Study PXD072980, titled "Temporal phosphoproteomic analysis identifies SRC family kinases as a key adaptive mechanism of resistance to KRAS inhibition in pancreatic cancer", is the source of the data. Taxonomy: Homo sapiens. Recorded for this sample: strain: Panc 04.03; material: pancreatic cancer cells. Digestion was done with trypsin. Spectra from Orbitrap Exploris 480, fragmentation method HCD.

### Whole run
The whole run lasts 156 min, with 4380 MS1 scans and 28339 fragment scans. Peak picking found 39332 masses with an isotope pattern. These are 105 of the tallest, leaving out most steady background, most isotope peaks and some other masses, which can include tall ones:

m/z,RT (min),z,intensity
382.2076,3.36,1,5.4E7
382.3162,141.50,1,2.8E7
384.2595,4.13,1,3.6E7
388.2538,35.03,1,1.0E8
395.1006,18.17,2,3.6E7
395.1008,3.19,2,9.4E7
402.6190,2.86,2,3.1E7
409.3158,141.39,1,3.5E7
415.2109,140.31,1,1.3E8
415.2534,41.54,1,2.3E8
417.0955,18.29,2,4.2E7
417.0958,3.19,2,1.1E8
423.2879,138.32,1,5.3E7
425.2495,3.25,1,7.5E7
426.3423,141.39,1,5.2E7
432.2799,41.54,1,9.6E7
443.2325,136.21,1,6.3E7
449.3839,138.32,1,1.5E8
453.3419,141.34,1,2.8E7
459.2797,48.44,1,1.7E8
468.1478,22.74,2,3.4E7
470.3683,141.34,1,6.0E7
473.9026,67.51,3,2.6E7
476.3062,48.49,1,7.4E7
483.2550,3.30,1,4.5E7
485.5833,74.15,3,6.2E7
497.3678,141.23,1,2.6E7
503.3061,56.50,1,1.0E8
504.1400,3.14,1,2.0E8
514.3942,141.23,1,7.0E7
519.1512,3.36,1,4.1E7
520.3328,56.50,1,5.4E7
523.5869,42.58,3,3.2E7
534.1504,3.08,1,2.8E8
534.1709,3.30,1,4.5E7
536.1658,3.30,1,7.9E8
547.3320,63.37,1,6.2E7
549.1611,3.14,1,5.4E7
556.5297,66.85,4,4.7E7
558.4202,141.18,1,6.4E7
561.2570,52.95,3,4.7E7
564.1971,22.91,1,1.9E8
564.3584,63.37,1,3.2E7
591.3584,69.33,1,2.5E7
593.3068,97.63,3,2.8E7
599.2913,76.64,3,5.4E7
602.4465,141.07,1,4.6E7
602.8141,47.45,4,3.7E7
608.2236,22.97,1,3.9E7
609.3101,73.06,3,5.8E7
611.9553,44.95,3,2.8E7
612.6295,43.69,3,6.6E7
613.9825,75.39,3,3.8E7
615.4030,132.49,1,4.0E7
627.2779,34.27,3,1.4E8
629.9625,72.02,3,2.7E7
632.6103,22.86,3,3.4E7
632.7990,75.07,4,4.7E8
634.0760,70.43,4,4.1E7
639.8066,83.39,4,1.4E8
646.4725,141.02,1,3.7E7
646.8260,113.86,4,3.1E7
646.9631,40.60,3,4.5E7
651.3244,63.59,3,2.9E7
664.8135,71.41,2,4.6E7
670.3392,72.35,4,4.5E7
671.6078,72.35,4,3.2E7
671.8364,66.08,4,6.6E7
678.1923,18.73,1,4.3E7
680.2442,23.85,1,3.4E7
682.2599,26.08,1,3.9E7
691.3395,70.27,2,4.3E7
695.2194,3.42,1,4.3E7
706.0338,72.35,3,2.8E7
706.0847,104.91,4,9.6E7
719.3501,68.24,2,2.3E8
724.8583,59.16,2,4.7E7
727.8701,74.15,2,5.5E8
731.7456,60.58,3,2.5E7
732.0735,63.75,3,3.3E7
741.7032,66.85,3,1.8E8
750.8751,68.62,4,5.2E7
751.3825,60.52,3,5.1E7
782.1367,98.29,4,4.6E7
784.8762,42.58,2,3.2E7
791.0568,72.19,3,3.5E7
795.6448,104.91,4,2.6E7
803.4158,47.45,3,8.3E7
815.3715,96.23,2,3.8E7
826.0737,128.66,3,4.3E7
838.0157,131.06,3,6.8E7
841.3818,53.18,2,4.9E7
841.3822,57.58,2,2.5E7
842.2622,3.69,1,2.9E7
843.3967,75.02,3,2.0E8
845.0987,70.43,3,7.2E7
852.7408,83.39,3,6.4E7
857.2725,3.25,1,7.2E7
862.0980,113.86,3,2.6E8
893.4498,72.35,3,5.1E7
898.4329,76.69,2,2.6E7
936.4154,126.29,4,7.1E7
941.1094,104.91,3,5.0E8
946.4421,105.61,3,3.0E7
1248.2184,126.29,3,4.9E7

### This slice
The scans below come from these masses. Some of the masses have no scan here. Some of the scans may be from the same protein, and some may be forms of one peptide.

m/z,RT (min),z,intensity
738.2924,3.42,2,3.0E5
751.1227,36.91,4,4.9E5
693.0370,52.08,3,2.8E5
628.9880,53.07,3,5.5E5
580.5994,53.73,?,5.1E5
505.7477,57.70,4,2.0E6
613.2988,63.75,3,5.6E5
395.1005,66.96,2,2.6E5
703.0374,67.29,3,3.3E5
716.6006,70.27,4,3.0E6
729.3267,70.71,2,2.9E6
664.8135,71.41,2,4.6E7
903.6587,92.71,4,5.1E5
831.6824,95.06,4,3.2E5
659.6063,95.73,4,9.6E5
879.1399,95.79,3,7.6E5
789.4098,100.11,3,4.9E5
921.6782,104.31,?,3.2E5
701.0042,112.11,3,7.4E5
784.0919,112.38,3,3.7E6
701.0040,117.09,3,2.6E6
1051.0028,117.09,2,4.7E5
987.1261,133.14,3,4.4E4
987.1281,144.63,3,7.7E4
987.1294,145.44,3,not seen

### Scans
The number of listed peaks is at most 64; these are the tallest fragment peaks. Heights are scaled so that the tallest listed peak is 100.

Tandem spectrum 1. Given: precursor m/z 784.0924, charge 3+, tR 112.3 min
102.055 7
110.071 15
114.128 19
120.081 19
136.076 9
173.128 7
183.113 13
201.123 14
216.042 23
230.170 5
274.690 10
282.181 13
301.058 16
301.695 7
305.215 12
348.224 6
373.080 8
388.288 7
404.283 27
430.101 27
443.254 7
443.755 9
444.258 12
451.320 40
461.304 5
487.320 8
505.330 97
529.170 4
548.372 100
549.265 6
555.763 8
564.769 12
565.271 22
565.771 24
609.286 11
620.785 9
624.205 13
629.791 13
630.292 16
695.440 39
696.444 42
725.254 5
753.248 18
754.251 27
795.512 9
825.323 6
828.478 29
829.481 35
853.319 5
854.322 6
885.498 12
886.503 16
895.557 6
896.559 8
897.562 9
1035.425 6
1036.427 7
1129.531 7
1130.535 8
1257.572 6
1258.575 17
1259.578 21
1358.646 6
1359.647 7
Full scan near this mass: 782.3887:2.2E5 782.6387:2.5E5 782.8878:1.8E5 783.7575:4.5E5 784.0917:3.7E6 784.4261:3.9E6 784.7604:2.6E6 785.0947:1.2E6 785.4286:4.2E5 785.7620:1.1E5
Ions assigned: 451.320 [y1], 548.372 [y2], 274.690 [y2(2+)], 695.440 [y3], 348.224 [y3(2+)], 895.557 [y5], 404.283 [b1], 505.330 [b2], 828.478 [b5], 885.498 [b6], 1257.572 [b8], 487.320 [b2-18], 430.101 [int EGY(ph)], 529.170 [int GY(ph)EV], 624.205 [int PPEGY(ph)], 753.248 [int PPEGY(ph)E], 102.055 [Imm-E], 120.081 [Imm-F], 136.076 [Imm-Y], 216.042 [Imm-Y(ph)], 305.215 [cleaved tag]
Top candidate: (tmtpro)-VTPPEGY(ph)EVVTVFPK(tmtpro)
Assignment confidence: confident
From: PDZ and LIM domain protein 1 (PDLIM1, O00151)

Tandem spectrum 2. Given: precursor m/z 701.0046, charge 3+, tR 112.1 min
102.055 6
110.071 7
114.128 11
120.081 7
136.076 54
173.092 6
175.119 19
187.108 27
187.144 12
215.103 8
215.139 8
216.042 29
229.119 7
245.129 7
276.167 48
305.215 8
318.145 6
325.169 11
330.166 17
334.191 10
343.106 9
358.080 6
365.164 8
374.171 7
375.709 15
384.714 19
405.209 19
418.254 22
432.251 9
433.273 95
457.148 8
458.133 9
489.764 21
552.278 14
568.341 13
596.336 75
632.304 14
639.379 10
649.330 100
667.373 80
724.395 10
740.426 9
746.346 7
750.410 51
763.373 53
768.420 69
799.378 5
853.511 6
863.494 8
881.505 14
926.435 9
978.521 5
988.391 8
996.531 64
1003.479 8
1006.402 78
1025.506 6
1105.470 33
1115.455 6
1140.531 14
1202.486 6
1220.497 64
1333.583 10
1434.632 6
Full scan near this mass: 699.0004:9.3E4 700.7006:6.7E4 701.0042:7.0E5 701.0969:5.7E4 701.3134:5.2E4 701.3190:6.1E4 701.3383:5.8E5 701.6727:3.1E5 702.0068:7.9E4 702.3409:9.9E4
Ions assigned: 175.119 [y1], 276.167 [y2], 405.209 [y3], 552.278 [y4], 649.330 [y5], 325.169 [y5(2+)], 763.373 [y6], 1006.402 [y7], 1105.470 [y8], 1220.497 [y9], 1333.583 [y10], 1434.632 [y11], 433.273 [b1], 596.336 [b2], 667.373 [b3], 768.420 [b4], 881.505 [b5], 996.531 [b6], 632.304 [y5-17], 746.346 [y6-17], 988.391 [y7-18], 1202.486 [y9-18], 750.410 [b4-18], 863.494 [b5-18], 978.521 [b6-18], 568.341 [a2], 639.379 [a3], 740.426 [a4], 853.511 [a5], 173.092 [int AT], 187.108 [int DV-28], 187.144 [int TL-28], 215.103 [int DV], 215.139 [int TL], 229.119 [int LD], 245.129 [int PF], 330.166 [int TLD], 343.106 [int VY(ph)], 358.080 [int Y(ph)N], 374.171 [int PFE], 457.148 [int VY(ph)N], 458.133 [int DVY(ph)], 102.055 [Imm-E], 120.081 [Imm-F], 136.076 [Imm-Y], 216.042 [Imm-Y(ph)], 305.215 [cleaved tag]
Top candidate: (tmtpro)-QYATLDVY(ph)NPFETR
Assignment confidence: confident
From: Secretory carrier-associated membrane protein 3 (SCAMP3, O14828)

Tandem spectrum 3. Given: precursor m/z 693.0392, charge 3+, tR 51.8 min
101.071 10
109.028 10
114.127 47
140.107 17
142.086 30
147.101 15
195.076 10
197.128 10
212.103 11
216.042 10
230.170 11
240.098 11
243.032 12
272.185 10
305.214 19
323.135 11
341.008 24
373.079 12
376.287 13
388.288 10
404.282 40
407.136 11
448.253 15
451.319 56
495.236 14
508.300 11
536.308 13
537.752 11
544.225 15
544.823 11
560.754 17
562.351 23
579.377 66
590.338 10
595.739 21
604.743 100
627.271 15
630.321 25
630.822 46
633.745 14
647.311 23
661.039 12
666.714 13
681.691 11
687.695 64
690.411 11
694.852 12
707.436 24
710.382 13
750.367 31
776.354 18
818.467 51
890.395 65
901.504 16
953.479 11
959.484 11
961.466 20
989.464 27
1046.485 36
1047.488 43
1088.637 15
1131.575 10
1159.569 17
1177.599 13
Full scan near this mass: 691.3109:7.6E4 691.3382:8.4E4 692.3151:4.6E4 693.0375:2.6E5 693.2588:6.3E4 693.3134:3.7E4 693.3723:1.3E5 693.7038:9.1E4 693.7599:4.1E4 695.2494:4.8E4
Ions assigned: 451.319 [y1], 579.377 [y3], 989.464 [y6], 495.236 [y6(2+)], 1046.485 [y7], 1159.569 [y8], 562.351 [y3-17], 101.071 [Imm-Q], 1047.488 [y7 M+1]
Top candidate: (tmtpro)-DQSIVALGWS(ph)GAGK(tmtpro)
Assignment confidence: possible
From: Unconventional myosin-XVIIIb (MYO18B, Q8IUG5), if the peptide is right

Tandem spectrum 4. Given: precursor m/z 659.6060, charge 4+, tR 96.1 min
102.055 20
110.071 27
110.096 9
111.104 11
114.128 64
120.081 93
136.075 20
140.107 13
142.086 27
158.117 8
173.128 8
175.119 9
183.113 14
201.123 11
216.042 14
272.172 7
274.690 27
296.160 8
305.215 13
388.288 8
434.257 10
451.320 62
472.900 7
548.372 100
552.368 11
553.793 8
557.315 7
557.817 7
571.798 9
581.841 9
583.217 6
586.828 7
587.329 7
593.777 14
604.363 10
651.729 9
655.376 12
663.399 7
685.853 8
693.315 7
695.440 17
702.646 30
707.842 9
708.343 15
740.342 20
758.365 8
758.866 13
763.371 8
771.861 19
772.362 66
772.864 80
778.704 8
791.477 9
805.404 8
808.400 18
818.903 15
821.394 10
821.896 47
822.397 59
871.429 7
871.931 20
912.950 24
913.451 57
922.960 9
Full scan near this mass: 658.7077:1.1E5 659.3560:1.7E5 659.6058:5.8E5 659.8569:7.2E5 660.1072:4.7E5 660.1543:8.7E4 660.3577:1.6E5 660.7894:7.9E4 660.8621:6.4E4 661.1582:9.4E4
Against scan 1, this peptide measures about 285.14 Da heavier. The peaks in common include scan 1's y1, y2, y2(2+) and y3.
Ions assigned: 451.320 [y1], 548.372 [y2], 274.690 [y2(2+)], 695.440 [y3], 434.257 [b1], 557.315 [b7(2+)], 771.861 [b10(2+)], 821.394 [b11(2+)], 296.160 [int TPP], 102.055 [Imm-E], 120.081 [Imm-F], 136.075 [Imm-Y], 216.042 [Imm-Y(ph)], 305.215 [cleaved tag], 557.817 [b7(2+) M+1]
Top candidate: (tmtpro)-ERVTPPEGY(ph)EVVTVFPK(tmtpro)
Assignment confidence: probable
From: PDZ and LIM domain protein 1 (PDLIM1, O00151)

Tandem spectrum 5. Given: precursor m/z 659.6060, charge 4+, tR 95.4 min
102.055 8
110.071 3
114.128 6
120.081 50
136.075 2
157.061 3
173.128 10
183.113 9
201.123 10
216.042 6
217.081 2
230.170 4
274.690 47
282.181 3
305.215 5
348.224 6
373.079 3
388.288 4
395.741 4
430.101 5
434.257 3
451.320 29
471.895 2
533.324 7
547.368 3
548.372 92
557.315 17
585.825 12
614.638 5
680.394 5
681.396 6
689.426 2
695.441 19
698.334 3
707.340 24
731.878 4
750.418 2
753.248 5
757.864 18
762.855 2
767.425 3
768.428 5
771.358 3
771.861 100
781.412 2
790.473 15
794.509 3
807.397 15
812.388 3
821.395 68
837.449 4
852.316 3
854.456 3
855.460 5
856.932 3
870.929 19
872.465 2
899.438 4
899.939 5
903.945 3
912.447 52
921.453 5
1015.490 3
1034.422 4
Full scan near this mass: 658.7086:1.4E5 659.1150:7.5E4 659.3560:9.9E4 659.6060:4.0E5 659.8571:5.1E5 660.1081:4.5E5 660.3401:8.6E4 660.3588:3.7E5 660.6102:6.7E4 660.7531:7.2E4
The same precursor as scan 4. Recurring here: scan 4's b1, b7(2+), b10(2+), b11(2+), y1, y2, y2(2+) and y3.
Ions assigned: 451.320 [y1], 548.372 [y2], 274.690 [y2(2+)], 695.441 [y3], 348.224 [y3(2+)], 794.509 [y4], 434.257 [b1], 689.426 [b3], 790.473 [b4], 395.741 [b4(2+)], 557.315 [b7(2+)], 585.825 [b8(2+)], 707.340 [b9(2+)], 771.861 [b10(2+)], 821.395 [b11(2+)], 870.929 [b12(2+)], 921.453 [b13(2+)], 698.334 [b9-18(2+)], 762.855 [b10-18(2+)], 812.388 [b11-18(2+)], 912.447 [b13-18(2+)], 173.128 [int VT-28], 183.113 [int VT-18], 201.123 [int VT], 373.079 [int Y(ph)E], 430.101 [int EGY(ph)], 753.248 [int PPEGY(ph)E], 102.055 [Imm-E], 120.081 [Imm-F], 136.075 [Imm-Y], 216.042 [Imm-Y(ph)], 305.215 [cleaved tag]
Top candidate: (tmtpro)-ERVTPPEGY(ph)EVVTVFPK(tmtpro)
Assignment confidence: confident
From: PDZ and LIM domain protein 1 (PDLIM1, O00151)

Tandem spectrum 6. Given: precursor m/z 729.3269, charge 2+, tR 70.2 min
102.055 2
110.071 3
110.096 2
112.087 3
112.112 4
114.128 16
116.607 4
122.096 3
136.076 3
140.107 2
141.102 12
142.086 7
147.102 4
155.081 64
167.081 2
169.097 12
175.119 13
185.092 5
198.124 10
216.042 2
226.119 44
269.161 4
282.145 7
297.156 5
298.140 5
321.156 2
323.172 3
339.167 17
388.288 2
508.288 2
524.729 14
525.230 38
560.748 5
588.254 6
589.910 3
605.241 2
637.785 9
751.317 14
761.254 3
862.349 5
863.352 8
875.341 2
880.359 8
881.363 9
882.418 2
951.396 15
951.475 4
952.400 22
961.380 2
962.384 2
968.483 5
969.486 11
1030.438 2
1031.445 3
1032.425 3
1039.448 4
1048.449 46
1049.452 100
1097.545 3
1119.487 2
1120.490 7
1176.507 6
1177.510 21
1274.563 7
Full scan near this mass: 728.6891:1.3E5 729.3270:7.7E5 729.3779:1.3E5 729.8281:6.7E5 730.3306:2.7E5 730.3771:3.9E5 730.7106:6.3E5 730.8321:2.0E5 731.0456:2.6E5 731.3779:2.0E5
Ions assigned: 175.119 [y1], 588.254 [y4], 751.317 [y5], 880.359 [y6], 951.396 [y7], 1048.449 [y8], 524.729 [y8(2+)], 1119.487 [y9], 1176.507 [y10], 185.092 [b2], 282.145 [b3], 339.167 [b4], 862.349 [y6-18], 1030.438 [y8-18], 167.081 [b2-18], 321.156 [b4-18], 226.119 [int APG], 297.156 [int APGA], 298.140 [int PAE], 323.172 [int PGAP], 761.254 [int PAEYGY(ph)], 102.055 [Imm-E], 112.087 [Imm-R-17], 136.076 [Imm-Y], 216.042 [Imm-Y(ph)], 881.363 [y6 M+1]
Top candidate: (ac)-AAPGAPAEYGY(ph)IR
Assignment confidence: likely
Runners-up: (ac)-AAPGAPAEY(ph)GYIR - unlikely
From: Plakophilin-2 (PKP2, Q99959)

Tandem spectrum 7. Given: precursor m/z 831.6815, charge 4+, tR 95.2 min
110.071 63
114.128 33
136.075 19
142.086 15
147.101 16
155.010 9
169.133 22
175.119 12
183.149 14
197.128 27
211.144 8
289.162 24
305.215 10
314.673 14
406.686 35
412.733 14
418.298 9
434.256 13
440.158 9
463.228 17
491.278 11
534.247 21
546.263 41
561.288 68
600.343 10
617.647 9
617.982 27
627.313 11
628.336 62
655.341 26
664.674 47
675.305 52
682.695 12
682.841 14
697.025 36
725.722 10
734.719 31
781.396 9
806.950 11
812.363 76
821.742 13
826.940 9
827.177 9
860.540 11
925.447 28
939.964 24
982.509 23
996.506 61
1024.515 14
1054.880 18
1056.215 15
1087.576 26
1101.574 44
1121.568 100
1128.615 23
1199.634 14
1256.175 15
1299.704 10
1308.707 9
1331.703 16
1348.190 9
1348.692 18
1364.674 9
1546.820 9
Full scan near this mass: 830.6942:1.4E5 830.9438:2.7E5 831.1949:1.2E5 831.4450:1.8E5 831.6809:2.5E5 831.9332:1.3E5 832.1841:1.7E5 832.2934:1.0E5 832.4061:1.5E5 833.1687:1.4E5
Ions assigned: 175.119 [y1], 289.162 [y2], 546.263 [y5], 675.305 [y6], 812.363 [y7], 406.686 [y7(2+)], 925.447 [y8], 463.228 [y8(2+)], 1024.515 [y9], 1121.568 [y10], 561.288 [y10(2+)], 1331.703 [y12], 1128.615 [y20(2+)], 1348.190 [y23(2+)], 434.256 [b1], 491.278 [b2], 628.336 [b3], 314.673 [b3(2+)], 412.733 [b5(2+)], 534.247 [b6(2+)], 781.396 [b10(2+)], 939.964 [b13(2+)], 996.506 [b14(2+)], 664.674 [b14(3+)], 697.025 [b15(3+)], 1101.574 [b16(2+)], 734.719 [b16(3+)], 1199.634 [b18(2+)], 1256.175 [b19(2+)], 600.343 [a3], 827.177 [precursor-17(4+)], 169.133 [int PV-28], 183.149 [int IP-28], 197.128 [int PV], 211.144 [int IP], 440.158 [int PVY(ph)], 110.071 [Imm-H], 136.075 [Imm-Y], 305.215 [cleaved tag], 1348.692 [y23(2+) M+1]
Top candidate: (tmtpro)-EGHPVY(ph)PQLRPGYIPIPVLHEGAENR with an M+1 precursor
Assignment confidence: confident
From: BAG family molecular chaperone regulator 3 (BAG3, O95817)

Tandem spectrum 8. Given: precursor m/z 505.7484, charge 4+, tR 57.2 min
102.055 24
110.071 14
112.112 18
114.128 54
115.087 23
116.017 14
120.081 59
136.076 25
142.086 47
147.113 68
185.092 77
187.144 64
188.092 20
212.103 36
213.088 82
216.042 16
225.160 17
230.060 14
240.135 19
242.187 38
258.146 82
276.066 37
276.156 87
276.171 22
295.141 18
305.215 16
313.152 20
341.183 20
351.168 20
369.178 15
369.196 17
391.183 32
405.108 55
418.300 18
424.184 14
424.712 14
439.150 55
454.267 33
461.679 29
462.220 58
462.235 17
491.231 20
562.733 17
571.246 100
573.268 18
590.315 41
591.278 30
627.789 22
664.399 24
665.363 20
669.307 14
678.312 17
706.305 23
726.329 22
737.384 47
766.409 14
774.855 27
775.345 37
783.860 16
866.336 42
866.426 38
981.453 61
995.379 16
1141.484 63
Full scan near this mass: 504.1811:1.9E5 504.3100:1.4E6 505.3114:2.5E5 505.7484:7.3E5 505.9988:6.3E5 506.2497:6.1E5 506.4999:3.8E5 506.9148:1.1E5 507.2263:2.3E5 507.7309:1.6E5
Ions assigned: nothing assigned
Top candidate: no confident match

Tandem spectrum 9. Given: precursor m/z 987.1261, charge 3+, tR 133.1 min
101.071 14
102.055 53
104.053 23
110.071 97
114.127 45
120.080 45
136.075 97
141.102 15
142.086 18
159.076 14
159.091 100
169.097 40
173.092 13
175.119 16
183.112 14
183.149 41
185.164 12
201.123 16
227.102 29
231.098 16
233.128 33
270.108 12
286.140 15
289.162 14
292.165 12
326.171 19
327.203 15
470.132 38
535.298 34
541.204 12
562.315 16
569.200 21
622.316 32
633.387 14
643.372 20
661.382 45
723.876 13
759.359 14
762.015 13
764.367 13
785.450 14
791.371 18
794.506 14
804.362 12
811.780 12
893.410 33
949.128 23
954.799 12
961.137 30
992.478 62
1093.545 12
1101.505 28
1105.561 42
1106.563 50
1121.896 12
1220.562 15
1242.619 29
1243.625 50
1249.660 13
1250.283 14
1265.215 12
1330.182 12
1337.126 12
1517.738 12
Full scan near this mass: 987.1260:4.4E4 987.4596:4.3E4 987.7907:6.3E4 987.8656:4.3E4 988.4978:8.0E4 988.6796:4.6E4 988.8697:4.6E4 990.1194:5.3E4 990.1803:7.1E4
Ions assigned: 175.119 [y1], 289.162 [y3], 535.298 [y5], 764.367 [y7], 893.410 [y8], 992.478 [y9], 1105.561 [y10], 1242.619 [y11], 759.359 [b4], 562.315 [b3-98], 661.382 [b4-98], 326.171 [int VPE], 470.132 [int PEY(ph)], 569.200 [int VPEY(ph)], 102.055 [Imm-E], 110.071 [Imm-H], 120.080 [Imm-F], 136.075 [Imm-Y], 1106.563 [y10 M+1]
Top candidate: (tmtpro)-TSS(ph)VPEY(ph)VYNLHLVENDFVGGR
Assignment confidence: unlikely
Runners-up: (tmtpro)-TS(ph)SVPEY(ph)VYNLHLVENDFVGGR - unlikely; (tmtpro)-T(ph)SSVPEY(ph)VYNLHLVENDFVGGR - unlikely; (tmtpro)-TSS(ph)VPEYVY(ph)NLHLVENDFVGGR - unlikely
From: Plakophilin-2 (PKP2, Q99959), if the peptide is right

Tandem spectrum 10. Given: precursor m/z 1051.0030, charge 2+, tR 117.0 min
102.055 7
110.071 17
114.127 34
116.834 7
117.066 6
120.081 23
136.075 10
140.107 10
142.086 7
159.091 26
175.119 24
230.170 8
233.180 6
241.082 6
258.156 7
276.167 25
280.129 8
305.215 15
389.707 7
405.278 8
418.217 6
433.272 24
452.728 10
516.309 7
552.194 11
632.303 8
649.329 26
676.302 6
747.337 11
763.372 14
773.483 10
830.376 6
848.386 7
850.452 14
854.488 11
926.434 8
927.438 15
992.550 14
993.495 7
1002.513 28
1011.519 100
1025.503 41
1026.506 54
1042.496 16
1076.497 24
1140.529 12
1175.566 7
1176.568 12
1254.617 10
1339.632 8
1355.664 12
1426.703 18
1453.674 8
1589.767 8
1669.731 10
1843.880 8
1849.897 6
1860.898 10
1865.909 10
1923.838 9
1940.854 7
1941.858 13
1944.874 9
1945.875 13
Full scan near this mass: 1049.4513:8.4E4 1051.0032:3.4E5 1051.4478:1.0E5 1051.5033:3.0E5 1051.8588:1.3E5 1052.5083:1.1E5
Same neutral mass as scan 2, in a different charge state, but 5 min later. A modification may sit on another residue here, which would move the fragments between the two sites. Shared peaks include that scan's b1, y1, y2, y5 and y6.
Ions assigned: 175.119 [y1], 276.167 [y2], 649.329 [y5], 763.372 [y6], 926.434 [y7], 1025.503 [y8], 1140.529 [y9], 433.272 [b1], 676.302 [b2], 747.337 [b3], 848.386 [b4], 1076.497 [b6], 1175.566 [b7], 258.156 [y2-18], 632.303 [y5-17], 830.376 [b4-18], 405.278 [a1], 1042.496 [precursor-17(2+)], 102.055 [Imm-E], 120.081 [Imm-F], 136.075 [Imm-Y], 305.215 [cleaved tag]
Top candidate: (tmtpro)-QY(ph)ATLDVYNPFETR
Assignment confidence: confident
From: Secretory carrier-associated membrane protein 3 (SCAMP3, O14828)

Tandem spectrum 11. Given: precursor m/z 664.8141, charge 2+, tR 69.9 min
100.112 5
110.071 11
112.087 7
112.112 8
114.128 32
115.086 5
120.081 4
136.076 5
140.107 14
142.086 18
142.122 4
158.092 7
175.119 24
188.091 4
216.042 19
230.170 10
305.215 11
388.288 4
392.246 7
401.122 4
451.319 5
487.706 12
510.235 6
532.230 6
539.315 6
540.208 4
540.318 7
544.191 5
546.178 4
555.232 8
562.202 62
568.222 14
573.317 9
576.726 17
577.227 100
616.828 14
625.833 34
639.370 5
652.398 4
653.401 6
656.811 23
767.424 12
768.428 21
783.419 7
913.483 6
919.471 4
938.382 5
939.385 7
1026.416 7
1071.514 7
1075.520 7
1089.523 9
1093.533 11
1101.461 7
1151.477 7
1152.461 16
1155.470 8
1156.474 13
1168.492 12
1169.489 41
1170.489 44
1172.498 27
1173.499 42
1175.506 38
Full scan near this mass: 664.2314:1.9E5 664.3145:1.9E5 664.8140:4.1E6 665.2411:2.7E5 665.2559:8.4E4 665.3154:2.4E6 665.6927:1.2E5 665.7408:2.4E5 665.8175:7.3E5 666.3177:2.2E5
Ions assigned: 175.119 [y1], 562.202 [y4], 392.246 [b1], 539.315 [b2], 652.398 [b3], 767.424 [b4], 158.092 [y1-17], 401.122 [y2-17], 544.191 [y4-18], 112.087 [Imm-R-17], 120.081 [Imm-F], 136.076 [Imm-Y], 216.042 [Imm-Y(ph)], 305.215 [cleaved tag]
Top candidate: (tmtpro)-SFLDSGY(ph)R
Assignment confidence: confident
From: Vinculin (VCL, P18206)

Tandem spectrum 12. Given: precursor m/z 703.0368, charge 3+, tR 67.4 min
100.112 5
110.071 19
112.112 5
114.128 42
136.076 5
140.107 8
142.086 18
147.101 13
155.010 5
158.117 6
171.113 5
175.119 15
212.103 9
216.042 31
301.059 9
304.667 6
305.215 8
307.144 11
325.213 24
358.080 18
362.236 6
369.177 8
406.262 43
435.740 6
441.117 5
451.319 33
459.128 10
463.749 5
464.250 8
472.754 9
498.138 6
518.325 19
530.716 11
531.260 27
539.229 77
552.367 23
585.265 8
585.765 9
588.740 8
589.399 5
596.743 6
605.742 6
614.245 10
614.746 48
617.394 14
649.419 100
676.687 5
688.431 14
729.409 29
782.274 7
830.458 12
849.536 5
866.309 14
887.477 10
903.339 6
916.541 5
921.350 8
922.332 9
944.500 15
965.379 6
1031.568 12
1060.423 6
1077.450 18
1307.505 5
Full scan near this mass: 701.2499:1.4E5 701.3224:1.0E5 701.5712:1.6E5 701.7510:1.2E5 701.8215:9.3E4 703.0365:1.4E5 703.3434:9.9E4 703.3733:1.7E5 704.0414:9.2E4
Ions assigned: 451.319 [y1], 552.367 [y2], 649.419 [y3], 325.213 [y3(2+)], 849.536 [y5], 406.262 [b1], 729.409 [b4], 830.458 [b5], 887.477 [b6], 944.500 [b7], 358.080 [int GGY(ph)], 459.128 [int TGGY(ph)], 136.076 [Imm-Y], 216.042 [Imm-Y(ph)], 305.215 [cleaved tag]
Top candidate: (tmtpro)-TPPETGGY(ph)ASLPTK(tmtpro)
Assignment confidence: confident
From: Serine/threonine-protein kinase LATS2 (LATS2, Q9NRM7)

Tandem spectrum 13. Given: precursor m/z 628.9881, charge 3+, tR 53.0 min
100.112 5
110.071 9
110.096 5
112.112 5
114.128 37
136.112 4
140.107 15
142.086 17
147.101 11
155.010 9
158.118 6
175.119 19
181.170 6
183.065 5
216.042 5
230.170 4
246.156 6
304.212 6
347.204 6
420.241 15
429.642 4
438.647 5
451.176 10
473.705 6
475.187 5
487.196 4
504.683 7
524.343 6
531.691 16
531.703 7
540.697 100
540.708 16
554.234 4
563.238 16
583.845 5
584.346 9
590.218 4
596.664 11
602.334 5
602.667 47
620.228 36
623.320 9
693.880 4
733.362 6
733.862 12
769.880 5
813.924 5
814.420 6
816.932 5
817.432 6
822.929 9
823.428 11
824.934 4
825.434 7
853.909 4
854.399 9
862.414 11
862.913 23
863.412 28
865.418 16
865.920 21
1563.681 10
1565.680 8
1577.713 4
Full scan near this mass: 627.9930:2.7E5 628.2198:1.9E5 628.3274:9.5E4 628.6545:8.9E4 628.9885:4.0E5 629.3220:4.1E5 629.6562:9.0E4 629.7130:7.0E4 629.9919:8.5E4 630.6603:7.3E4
Ions assigned: 175.119 [y1], 246.156 [y2], 347.204 [y3], 733.362 [y8(2+)], 420.241 [b1], 583.845 [b4(2+)], 769.880 [b6(2+)], 216.042 [Imm-Y(ph)]
Top candidate: (tmtpro)-DWQK(tmtpro)Y(ph)ETAR
Assignment confidence: probable
From: DNA topoisomerase 1 (TOP1, P11387)

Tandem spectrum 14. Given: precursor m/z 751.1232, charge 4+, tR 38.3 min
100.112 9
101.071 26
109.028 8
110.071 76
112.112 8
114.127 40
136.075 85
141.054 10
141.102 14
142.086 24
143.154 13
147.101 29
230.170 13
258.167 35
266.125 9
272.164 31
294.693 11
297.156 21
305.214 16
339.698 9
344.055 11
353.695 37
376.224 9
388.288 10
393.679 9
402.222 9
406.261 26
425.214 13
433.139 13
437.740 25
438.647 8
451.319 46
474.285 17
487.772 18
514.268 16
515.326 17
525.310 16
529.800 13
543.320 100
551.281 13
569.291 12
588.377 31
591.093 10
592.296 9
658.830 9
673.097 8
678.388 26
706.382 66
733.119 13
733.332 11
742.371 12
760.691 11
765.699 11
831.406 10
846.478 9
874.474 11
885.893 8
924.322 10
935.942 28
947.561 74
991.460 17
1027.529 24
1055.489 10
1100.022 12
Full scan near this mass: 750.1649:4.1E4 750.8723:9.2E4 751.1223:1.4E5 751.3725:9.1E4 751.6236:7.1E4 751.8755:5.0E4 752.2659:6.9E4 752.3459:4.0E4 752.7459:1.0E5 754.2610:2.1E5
Ions assigned: 451.319 [y1], 588.377 [y2], 294.693 [y2(2+)], 831.406 [y3], 1027.529 [y5], 514.268 [y5(2+)], 935.942 [y12(2+)], 765.699 [y16(3+)], 406.261 [b1], 543.320 [b2], 272.164 [b2(2+)], 706.382 [b3], 353.695 [b3(2+)], 402.222 [b4(2+)], 874.474 [b5], 437.740 [b5(2+)], 658.830 [b9(2+)], 991.460 [y13-17(2+)], 1055.489 [y14-17(2+)], 525.310 [b2-18], 515.326 [a2], 678.388 [a3], 846.478 [a5], 266.125 [int HQ], 297.156 [int PAQ], 425.214 [int PAQQ], 101.071 [Imm-Q], 110.071 [Imm-H], 136.075 [Imm-Y], 305.214 [cleaved tag]
Top candidate: (tmtpro)-THYPAQQGEYQTHQPVY(ph)HK(tmtpro) with an M+1 precursor
Assignment confidence: possible
Runners-up: (tmtpro)-THYPAQQGEY(ph)QTHQPVYHK(tmtpro) with an M+1 precursor - unlikely
From: BAG family molecular chaperone regulator 3 (BAG3, O95817)

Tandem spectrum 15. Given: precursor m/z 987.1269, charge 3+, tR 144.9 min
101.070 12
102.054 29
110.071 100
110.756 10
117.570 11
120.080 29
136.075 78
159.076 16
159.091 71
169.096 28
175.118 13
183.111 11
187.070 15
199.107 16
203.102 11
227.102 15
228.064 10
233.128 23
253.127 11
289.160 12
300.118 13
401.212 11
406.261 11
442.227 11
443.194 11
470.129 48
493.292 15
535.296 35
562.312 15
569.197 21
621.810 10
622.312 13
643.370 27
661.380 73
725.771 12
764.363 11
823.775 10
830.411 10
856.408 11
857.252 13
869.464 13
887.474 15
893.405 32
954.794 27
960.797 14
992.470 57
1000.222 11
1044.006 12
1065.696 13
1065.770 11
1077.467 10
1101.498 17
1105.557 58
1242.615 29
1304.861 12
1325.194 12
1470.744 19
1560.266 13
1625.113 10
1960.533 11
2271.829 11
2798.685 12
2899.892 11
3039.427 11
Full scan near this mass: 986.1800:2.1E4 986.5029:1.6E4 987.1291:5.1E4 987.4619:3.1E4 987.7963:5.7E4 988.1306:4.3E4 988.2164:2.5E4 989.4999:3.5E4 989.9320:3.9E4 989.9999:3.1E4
Ions assigned: 175.118 [y1], 289.160 [y3], 535.296 [y5], 764.363 [y7], 893.405 [y8], 992.470 [y9], 1105.557 [y10], 1242.615 [y11], 621.810 [y11(2+)], 406.261 [b1], 493.292 [b2], 856.408 [b5], 562.312 [b3-98], 661.380 [b4-98], 887.474 [b6-98], 199.107 [int PE-28], 227.102 [int PE], 470.129 [int PEY(ph)], 569.197 [int VPEY(ph)], 102.054 [Imm-E], 110.071 [Imm-H], 120.080 [Imm-F], 136.075 [Imm-Y], 622.312 [y11(2+) M+1]
Top candidate: (tmtpro)-TSS(ph)VPEY(ph)VYNLHLVENDFVGGR
Assignment confidence: possible
Runners-up: (tmtpro)-TSS(ph)VPEYVY(ph)NLHLVENDFVGGR - possible
From: Plakophilin-2 (PKP2, Q99959)

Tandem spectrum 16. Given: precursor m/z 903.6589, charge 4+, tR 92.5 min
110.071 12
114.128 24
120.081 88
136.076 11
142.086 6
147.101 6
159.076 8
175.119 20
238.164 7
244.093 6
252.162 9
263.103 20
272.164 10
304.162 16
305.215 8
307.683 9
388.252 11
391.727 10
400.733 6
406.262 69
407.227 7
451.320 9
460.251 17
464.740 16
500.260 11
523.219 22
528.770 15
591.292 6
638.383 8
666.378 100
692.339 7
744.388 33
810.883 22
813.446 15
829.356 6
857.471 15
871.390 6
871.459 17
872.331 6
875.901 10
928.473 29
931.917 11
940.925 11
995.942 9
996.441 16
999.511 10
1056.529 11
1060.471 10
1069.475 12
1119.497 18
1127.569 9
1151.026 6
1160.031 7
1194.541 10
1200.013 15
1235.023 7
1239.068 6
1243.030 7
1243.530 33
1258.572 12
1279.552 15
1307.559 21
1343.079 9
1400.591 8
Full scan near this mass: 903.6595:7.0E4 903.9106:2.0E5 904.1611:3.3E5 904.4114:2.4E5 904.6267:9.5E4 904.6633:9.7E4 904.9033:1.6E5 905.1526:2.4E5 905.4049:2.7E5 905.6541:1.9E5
Ions assigned: 175.119 [y1], 304.162 [y2], 744.388 [y6], 857.471 [y7], 875.901 [y13(2+)], 1119.497 [y17(2+)], 1243.030 [y19(2+)], 406.262 [b1], 666.378 [b3], 813.446 [b4], 928.473 [b5], 999.511 [b6], 1056.529 [b7], 1127.569 [b8], 1060.471 [b24(3+)], 931.917 [y14-17(2+)], 995.942 [y15-17(2+)], 638.383 [a3], 159.076 [int AS], 244.093 [int DAG], 263.103 [int FD], 523.219 [int PYFD], 110.071 [Imm-H], 120.081 [Imm-F], 136.076 [Imm-Y], 305.215 [cleaved tag], 996.441 [y15-17(2+) M+1]
Top candidate: (tmtpro)-TPYFDAGASC(cam)TEQEMPRY(ph)HELPTLEER
Assignment confidence: confident
From: Nectin-2 (NECTIN2, Q92692)

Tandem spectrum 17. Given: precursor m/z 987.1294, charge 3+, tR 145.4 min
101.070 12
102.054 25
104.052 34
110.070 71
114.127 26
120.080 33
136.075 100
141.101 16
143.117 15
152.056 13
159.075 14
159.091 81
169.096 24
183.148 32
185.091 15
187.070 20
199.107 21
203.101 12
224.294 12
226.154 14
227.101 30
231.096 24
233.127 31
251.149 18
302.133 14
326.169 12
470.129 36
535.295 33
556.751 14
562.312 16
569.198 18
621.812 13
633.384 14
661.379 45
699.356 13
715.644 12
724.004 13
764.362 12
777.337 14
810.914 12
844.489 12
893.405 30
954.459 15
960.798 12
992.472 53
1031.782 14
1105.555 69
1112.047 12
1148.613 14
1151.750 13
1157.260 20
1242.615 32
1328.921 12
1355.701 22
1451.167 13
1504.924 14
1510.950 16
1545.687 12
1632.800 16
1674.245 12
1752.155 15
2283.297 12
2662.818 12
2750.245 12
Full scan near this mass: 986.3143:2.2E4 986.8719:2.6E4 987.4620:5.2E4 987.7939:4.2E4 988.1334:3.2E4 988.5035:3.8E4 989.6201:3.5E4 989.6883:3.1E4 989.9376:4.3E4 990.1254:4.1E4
Ions assigned: 535.295 [y5], 764.362 [y7], 893.405 [y8], 992.472 [y9], 1105.555 [y10], 1242.615 [y11], 621.812 [y11(2+)], 1355.701 [y12], 1632.800 [y14], 562.312 [b3-98], 661.379 [b4-98], 954.459 [precursor-98(3+)], 326.169 [int VPE], 470.129 [int PEY(ph)], 569.198 [int VPEY(ph)], 102.054 [Imm-E], 110.070 [Imm-H], 120.080 [Imm-F], 136.075 [Imm-Y]
Top candidate: (tmtpro)-TSS(ph)VPEY(ph)VYNLHLVENDFVGGR
Assignment confidence: possible
Runners-up: (tmtpro)-TS(ph)SVPEY(ph)VYNLHLVENDFVGGR - unlikely; (tmtpro)-T(ph)SSVPEY(ph)VYNLHLVENDFVGGR - unlikely
From: Plakophilin-2 (PKP2, Q99959)

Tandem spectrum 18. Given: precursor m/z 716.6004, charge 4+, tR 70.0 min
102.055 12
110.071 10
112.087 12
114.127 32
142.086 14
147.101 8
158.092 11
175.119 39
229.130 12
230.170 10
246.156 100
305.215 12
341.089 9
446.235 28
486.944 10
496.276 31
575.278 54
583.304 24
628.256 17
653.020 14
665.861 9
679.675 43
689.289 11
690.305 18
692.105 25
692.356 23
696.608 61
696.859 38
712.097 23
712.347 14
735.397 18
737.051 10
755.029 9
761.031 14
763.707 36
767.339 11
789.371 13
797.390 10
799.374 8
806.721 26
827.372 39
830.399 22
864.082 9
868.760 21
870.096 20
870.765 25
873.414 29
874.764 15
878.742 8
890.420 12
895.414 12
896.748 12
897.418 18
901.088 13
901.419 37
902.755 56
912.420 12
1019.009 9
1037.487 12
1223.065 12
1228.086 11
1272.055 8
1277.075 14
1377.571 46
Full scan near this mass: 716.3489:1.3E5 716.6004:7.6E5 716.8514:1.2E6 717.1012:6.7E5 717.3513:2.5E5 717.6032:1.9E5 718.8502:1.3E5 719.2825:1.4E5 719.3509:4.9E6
Ions assigned: 175.119 [y1], 246.156 [y2], 446.235 [y4], 575.278 [y5], 690.305 [y6], 789.371 [y7], 890.420 [y8], 1037.487 [y9], 1377.571 [y11], 689.289 [y11(2+)], 767.339 [y12(2+)], 1019.009 [y14(2+)], 679.675 [y14(3+)], 761.031 [y16(3+)], 799.374 [y17(3+)], 583.304 [b2], 712.347 [b3], 827.372 [b4], 665.861 [b6(2+)], 496.276 [b7(3+)], 763.707 [b13(3+)], 806.721 [b14(3+)], 830.399 [b15(3+)], 873.414 [b16(3+)], 158.092 [y1-17], 229.130 [y2-17], 735.397 [b7-17(2+)], 692.105 [precursor-98(4+)], 712.097 [precursor-18(4+)], 341.089 [int PY(ph)], 102.055 [Imm-E], 112.087 [Imm-R-17], 305.215 [cleaved tag], 692.356 [precursor-98(4+) M+1]
Top candidate: (tmtpro)-YDEDAK(tmtpro)RPY(ph)FTVDEAEAR
Assignment confidence: confident
From: Nectin-1 (NECTIN1, Q15223)

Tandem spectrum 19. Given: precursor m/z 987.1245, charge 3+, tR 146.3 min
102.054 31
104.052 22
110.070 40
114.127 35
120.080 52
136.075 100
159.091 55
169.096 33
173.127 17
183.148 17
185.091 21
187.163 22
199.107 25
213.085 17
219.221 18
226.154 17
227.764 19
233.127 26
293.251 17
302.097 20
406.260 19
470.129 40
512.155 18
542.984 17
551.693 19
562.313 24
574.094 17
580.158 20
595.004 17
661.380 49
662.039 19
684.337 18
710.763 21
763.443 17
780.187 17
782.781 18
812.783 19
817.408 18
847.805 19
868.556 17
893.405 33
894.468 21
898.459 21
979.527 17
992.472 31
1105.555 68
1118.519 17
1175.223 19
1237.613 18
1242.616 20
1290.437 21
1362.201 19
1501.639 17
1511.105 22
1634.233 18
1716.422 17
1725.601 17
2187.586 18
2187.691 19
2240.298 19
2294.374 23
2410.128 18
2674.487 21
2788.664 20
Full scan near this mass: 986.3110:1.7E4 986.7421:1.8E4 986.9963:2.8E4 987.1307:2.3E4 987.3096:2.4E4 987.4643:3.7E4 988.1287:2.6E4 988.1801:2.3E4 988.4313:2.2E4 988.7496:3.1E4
Ions assigned: 893.405 [y8], 992.472 [y9], 1105.555 [y10], 1242.616 [y11], 406.260 [b1], 562.313 [b3-98], 661.380 [b4-98], 470.129 [int PEY(ph)], 102.054 [Imm-E], 110.070 [Imm-H], 120.080 [Imm-F], 136.075 [Imm-Y]
Top candidate: (tmtpro)-TSS(ph)VPEY(ph)VYNLHLVENDFVGGR
Assignment confidence: unlikely
Runners-up: (tmtpro)-TS(ph)SVPEY(ph)VYNLHLVENDFVGGR - unlikely; (tmtpro)-TSSVPEY(ph)VY(ph)NLHLVENDFVGGR - unlikely; (tmtpro)-TSS(ph)VPEYVY(ph)NLHLVENDFVGGR - unlikely
From: Plakophilin-2 (PKP2, Q99959)

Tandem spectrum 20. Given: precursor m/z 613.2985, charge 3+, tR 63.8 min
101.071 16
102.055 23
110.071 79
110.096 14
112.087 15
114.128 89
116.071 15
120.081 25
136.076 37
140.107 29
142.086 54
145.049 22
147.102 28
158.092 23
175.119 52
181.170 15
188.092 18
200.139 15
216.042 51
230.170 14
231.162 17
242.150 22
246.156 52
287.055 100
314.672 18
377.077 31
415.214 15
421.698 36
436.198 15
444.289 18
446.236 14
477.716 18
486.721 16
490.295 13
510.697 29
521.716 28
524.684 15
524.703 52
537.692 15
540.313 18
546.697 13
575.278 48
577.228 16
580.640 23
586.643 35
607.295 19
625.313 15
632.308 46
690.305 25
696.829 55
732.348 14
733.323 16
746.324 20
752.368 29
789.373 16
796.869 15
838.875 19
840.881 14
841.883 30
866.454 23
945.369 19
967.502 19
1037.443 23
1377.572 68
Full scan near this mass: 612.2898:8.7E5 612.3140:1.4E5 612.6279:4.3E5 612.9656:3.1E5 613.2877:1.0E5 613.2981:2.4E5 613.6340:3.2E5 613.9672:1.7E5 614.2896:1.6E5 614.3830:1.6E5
Relative to scan 18, this peptide measures about 1025.50 Da lighter. Recurring here: that scan's y1, y2, y4, y5, y6, y7 and y11.
Ions assigned: 175.119 [y1], 246.156 [y2], 446.236 [y4], 575.278 [y5], 690.305 [y6], 789.373 [y7], 1377.572 [y11], 231.162 [b1(2+)], 632.308 [b7(2+)], 696.829 [b8(2+)], 732.348 [b9(2+)], 796.869 [b10(2+)], 158.092 [y1-17], 580.640 [precursor-98(3+)], 607.295 [precursor-18(3+)], 102.055 [Imm-E], 112.087 [Imm-R-17], 120.081 [Imm-F], 136.076 [Imm-Y], 216.042 [Imm-Y(ph)]
Top candidate: (tmtpro)-RPY(ph)FTVDEAEAR
Assignment confidence: confident
From: Nectin-1 (NECTIN1, Q15223)

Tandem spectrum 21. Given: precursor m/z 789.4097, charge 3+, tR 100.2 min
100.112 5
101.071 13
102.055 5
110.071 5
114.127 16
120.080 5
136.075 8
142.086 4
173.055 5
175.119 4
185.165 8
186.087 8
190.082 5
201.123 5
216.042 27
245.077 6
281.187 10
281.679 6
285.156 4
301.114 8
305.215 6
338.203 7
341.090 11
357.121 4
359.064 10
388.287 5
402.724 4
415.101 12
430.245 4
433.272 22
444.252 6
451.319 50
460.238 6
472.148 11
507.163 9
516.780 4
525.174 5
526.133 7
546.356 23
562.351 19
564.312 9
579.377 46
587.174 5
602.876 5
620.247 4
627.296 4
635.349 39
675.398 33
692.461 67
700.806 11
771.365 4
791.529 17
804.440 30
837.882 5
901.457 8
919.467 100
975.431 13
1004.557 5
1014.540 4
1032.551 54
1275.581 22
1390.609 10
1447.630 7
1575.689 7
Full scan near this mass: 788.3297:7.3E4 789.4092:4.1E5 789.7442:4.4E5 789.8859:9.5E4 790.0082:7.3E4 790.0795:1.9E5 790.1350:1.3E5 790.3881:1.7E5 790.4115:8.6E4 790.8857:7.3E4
Ions assigned: 451.319 [y1], 579.377 [y2], 692.461 [y3], 791.529 [y4], 433.272 [b1], 546.356 [b2], 675.398 [b3], 804.440 [b4], 919.467 [b5], 1032.551 [b6], 1275.581 [b7], 1390.609 [b8], 1447.630 [b9], 1575.689 [b10], 562.351 [y2-17], 281.679 [y2-17(2+)], 901.457 [b5-18], 1014.540 [b6-18], 1004.557 [a6], 173.055 [int DG], 186.087 [int GQ], 245.077 [int ED], 285.156 [int GQV], 301.114 [int DGQ], 357.121 [int LY(ph)], 359.064 [int Y(ph)D], 472.148 [int DLY(ph)], 587.174 [int DLY(ph)D], 101.071 [Imm-Q], 102.055 [Imm-E], 136.075 [Imm-Y], 216.042 [Imm-Y(ph)], 305.215 [cleaved tag]
Top candidate: (tmtpro)-QLEEDLY(ph)DGQVLQK(tmtpro)
Assignment confidence: confident
From: Beta-parvin (PARVB, Q9HBI1)

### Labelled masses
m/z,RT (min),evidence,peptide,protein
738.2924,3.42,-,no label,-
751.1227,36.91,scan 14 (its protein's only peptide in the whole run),(tmtpro)-THYPAQQGEYQTHQPVY(ph)HK(tmtpro) with an M+1 precursor (site uncertain),BAG3 (rests on one peptide)
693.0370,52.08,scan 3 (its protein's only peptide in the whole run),(tmtpro)-DQSIVALGWS(ph)GAGK(tmtpro) (only a guess),"MYO18B, if the peptide is right (rests on one peptide)"
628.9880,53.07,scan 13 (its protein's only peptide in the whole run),(tmtpro)-DWQK(tmtpro)Y(ph)ETAR,TOP1 (rests on one peptide)
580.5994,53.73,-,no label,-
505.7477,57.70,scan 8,no label,-
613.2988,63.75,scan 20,(tmtpro)-RPY(ph)FTVDEAEAR,NECTIN1
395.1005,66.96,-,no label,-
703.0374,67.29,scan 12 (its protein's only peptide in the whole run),(tmtpro)-TPPETGGY(ph)ASLPTK(tmtpro),LATS2 (rests on one peptide)
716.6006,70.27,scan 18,(tmtpro)-YDEDAK(tmtpro)RPY(ph)FTVDEAEAR,NECTIN1
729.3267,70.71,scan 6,(ac)-AAPGAPAEYGY(ph)IR (site uncertain),PKP2
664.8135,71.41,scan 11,(tmtpro)-SFLDSGY(ph)R,VCL
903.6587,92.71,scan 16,(tmtpro)-TPYFDAGASC(cam)TEQEMPRY(ph)HELPTLEER,NECTIN2
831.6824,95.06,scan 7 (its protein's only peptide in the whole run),(tmtpro)-EGHPVY(ph)PQLRPGYIPIPVLHEGAENR with an M+1 precursor,BAG3 (rests on one peptide)
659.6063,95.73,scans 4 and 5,(tmtpro)-ERVTPPEGY(ph)EVVTVFPK(tmtpro),PDLIM1
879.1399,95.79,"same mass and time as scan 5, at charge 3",(tmtpro)-ERVTPPEGY(ph)EVVTVFPK(tmtpro),PDLIM1
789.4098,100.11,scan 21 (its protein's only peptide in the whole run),(tmtpro)-QLEEDLY(ph)DGQVLQK(tmtpro),PARVB (rests on one peptide)
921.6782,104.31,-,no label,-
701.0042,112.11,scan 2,(tmtpro)-QYATLDVY(ph)NPFETR,SCAMP3
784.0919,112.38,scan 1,(tmtpro)-VTPPEGY(ph)EVVTVFPK(tmtpro),PDLIM1
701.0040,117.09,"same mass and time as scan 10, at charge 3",(tmtpro)-QY(ph)ATLDVYNPFETR,SCAMP3
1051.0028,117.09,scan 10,(tmtpro)-QY(ph)ATLDVYNPFETR,SCAMP3
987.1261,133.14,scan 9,(tmtpro)-TSS(ph)VPEY(ph)VYNLHLVENDFVGGR (only a guess),"PKP2, if the peptide is right"
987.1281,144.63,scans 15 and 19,(tmtpro)-TSS(ph)VPEY(ph)VYNLHLVENDFVGGR (site uncertain),PKP2
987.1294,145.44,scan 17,(tmtpro)-TSS(ph)VPEY(ph)VYNLHLVENDFVGGR (site uncertain),PKP2

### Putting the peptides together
- Scans 1, 4 and 5: 2 peptides of PDZ and LIM domain protein 1 (PDLIM1, O00151). These scans cover residues 313-329 of its 329 residues.
- Scans 6, 15, 17 and 19: 2 peptides of Plakophilin-2 (PKP2, Q99959). These scans cover residues 2-14 and 80-101 of its 881 residues. Scan 9 may belong here too.
- Scans 7 and 14: 2 peptides of BAG family molecular chaperone regulator 3 (BAG3, O95817). These scans cover residues 81-106 and 231-249 of its 575 residues.
- Scans 18 and 20: 2 peptides of Nectin-1 (NECTIN1, Q15223). These scans cover residues 460-477 of its 517 residues.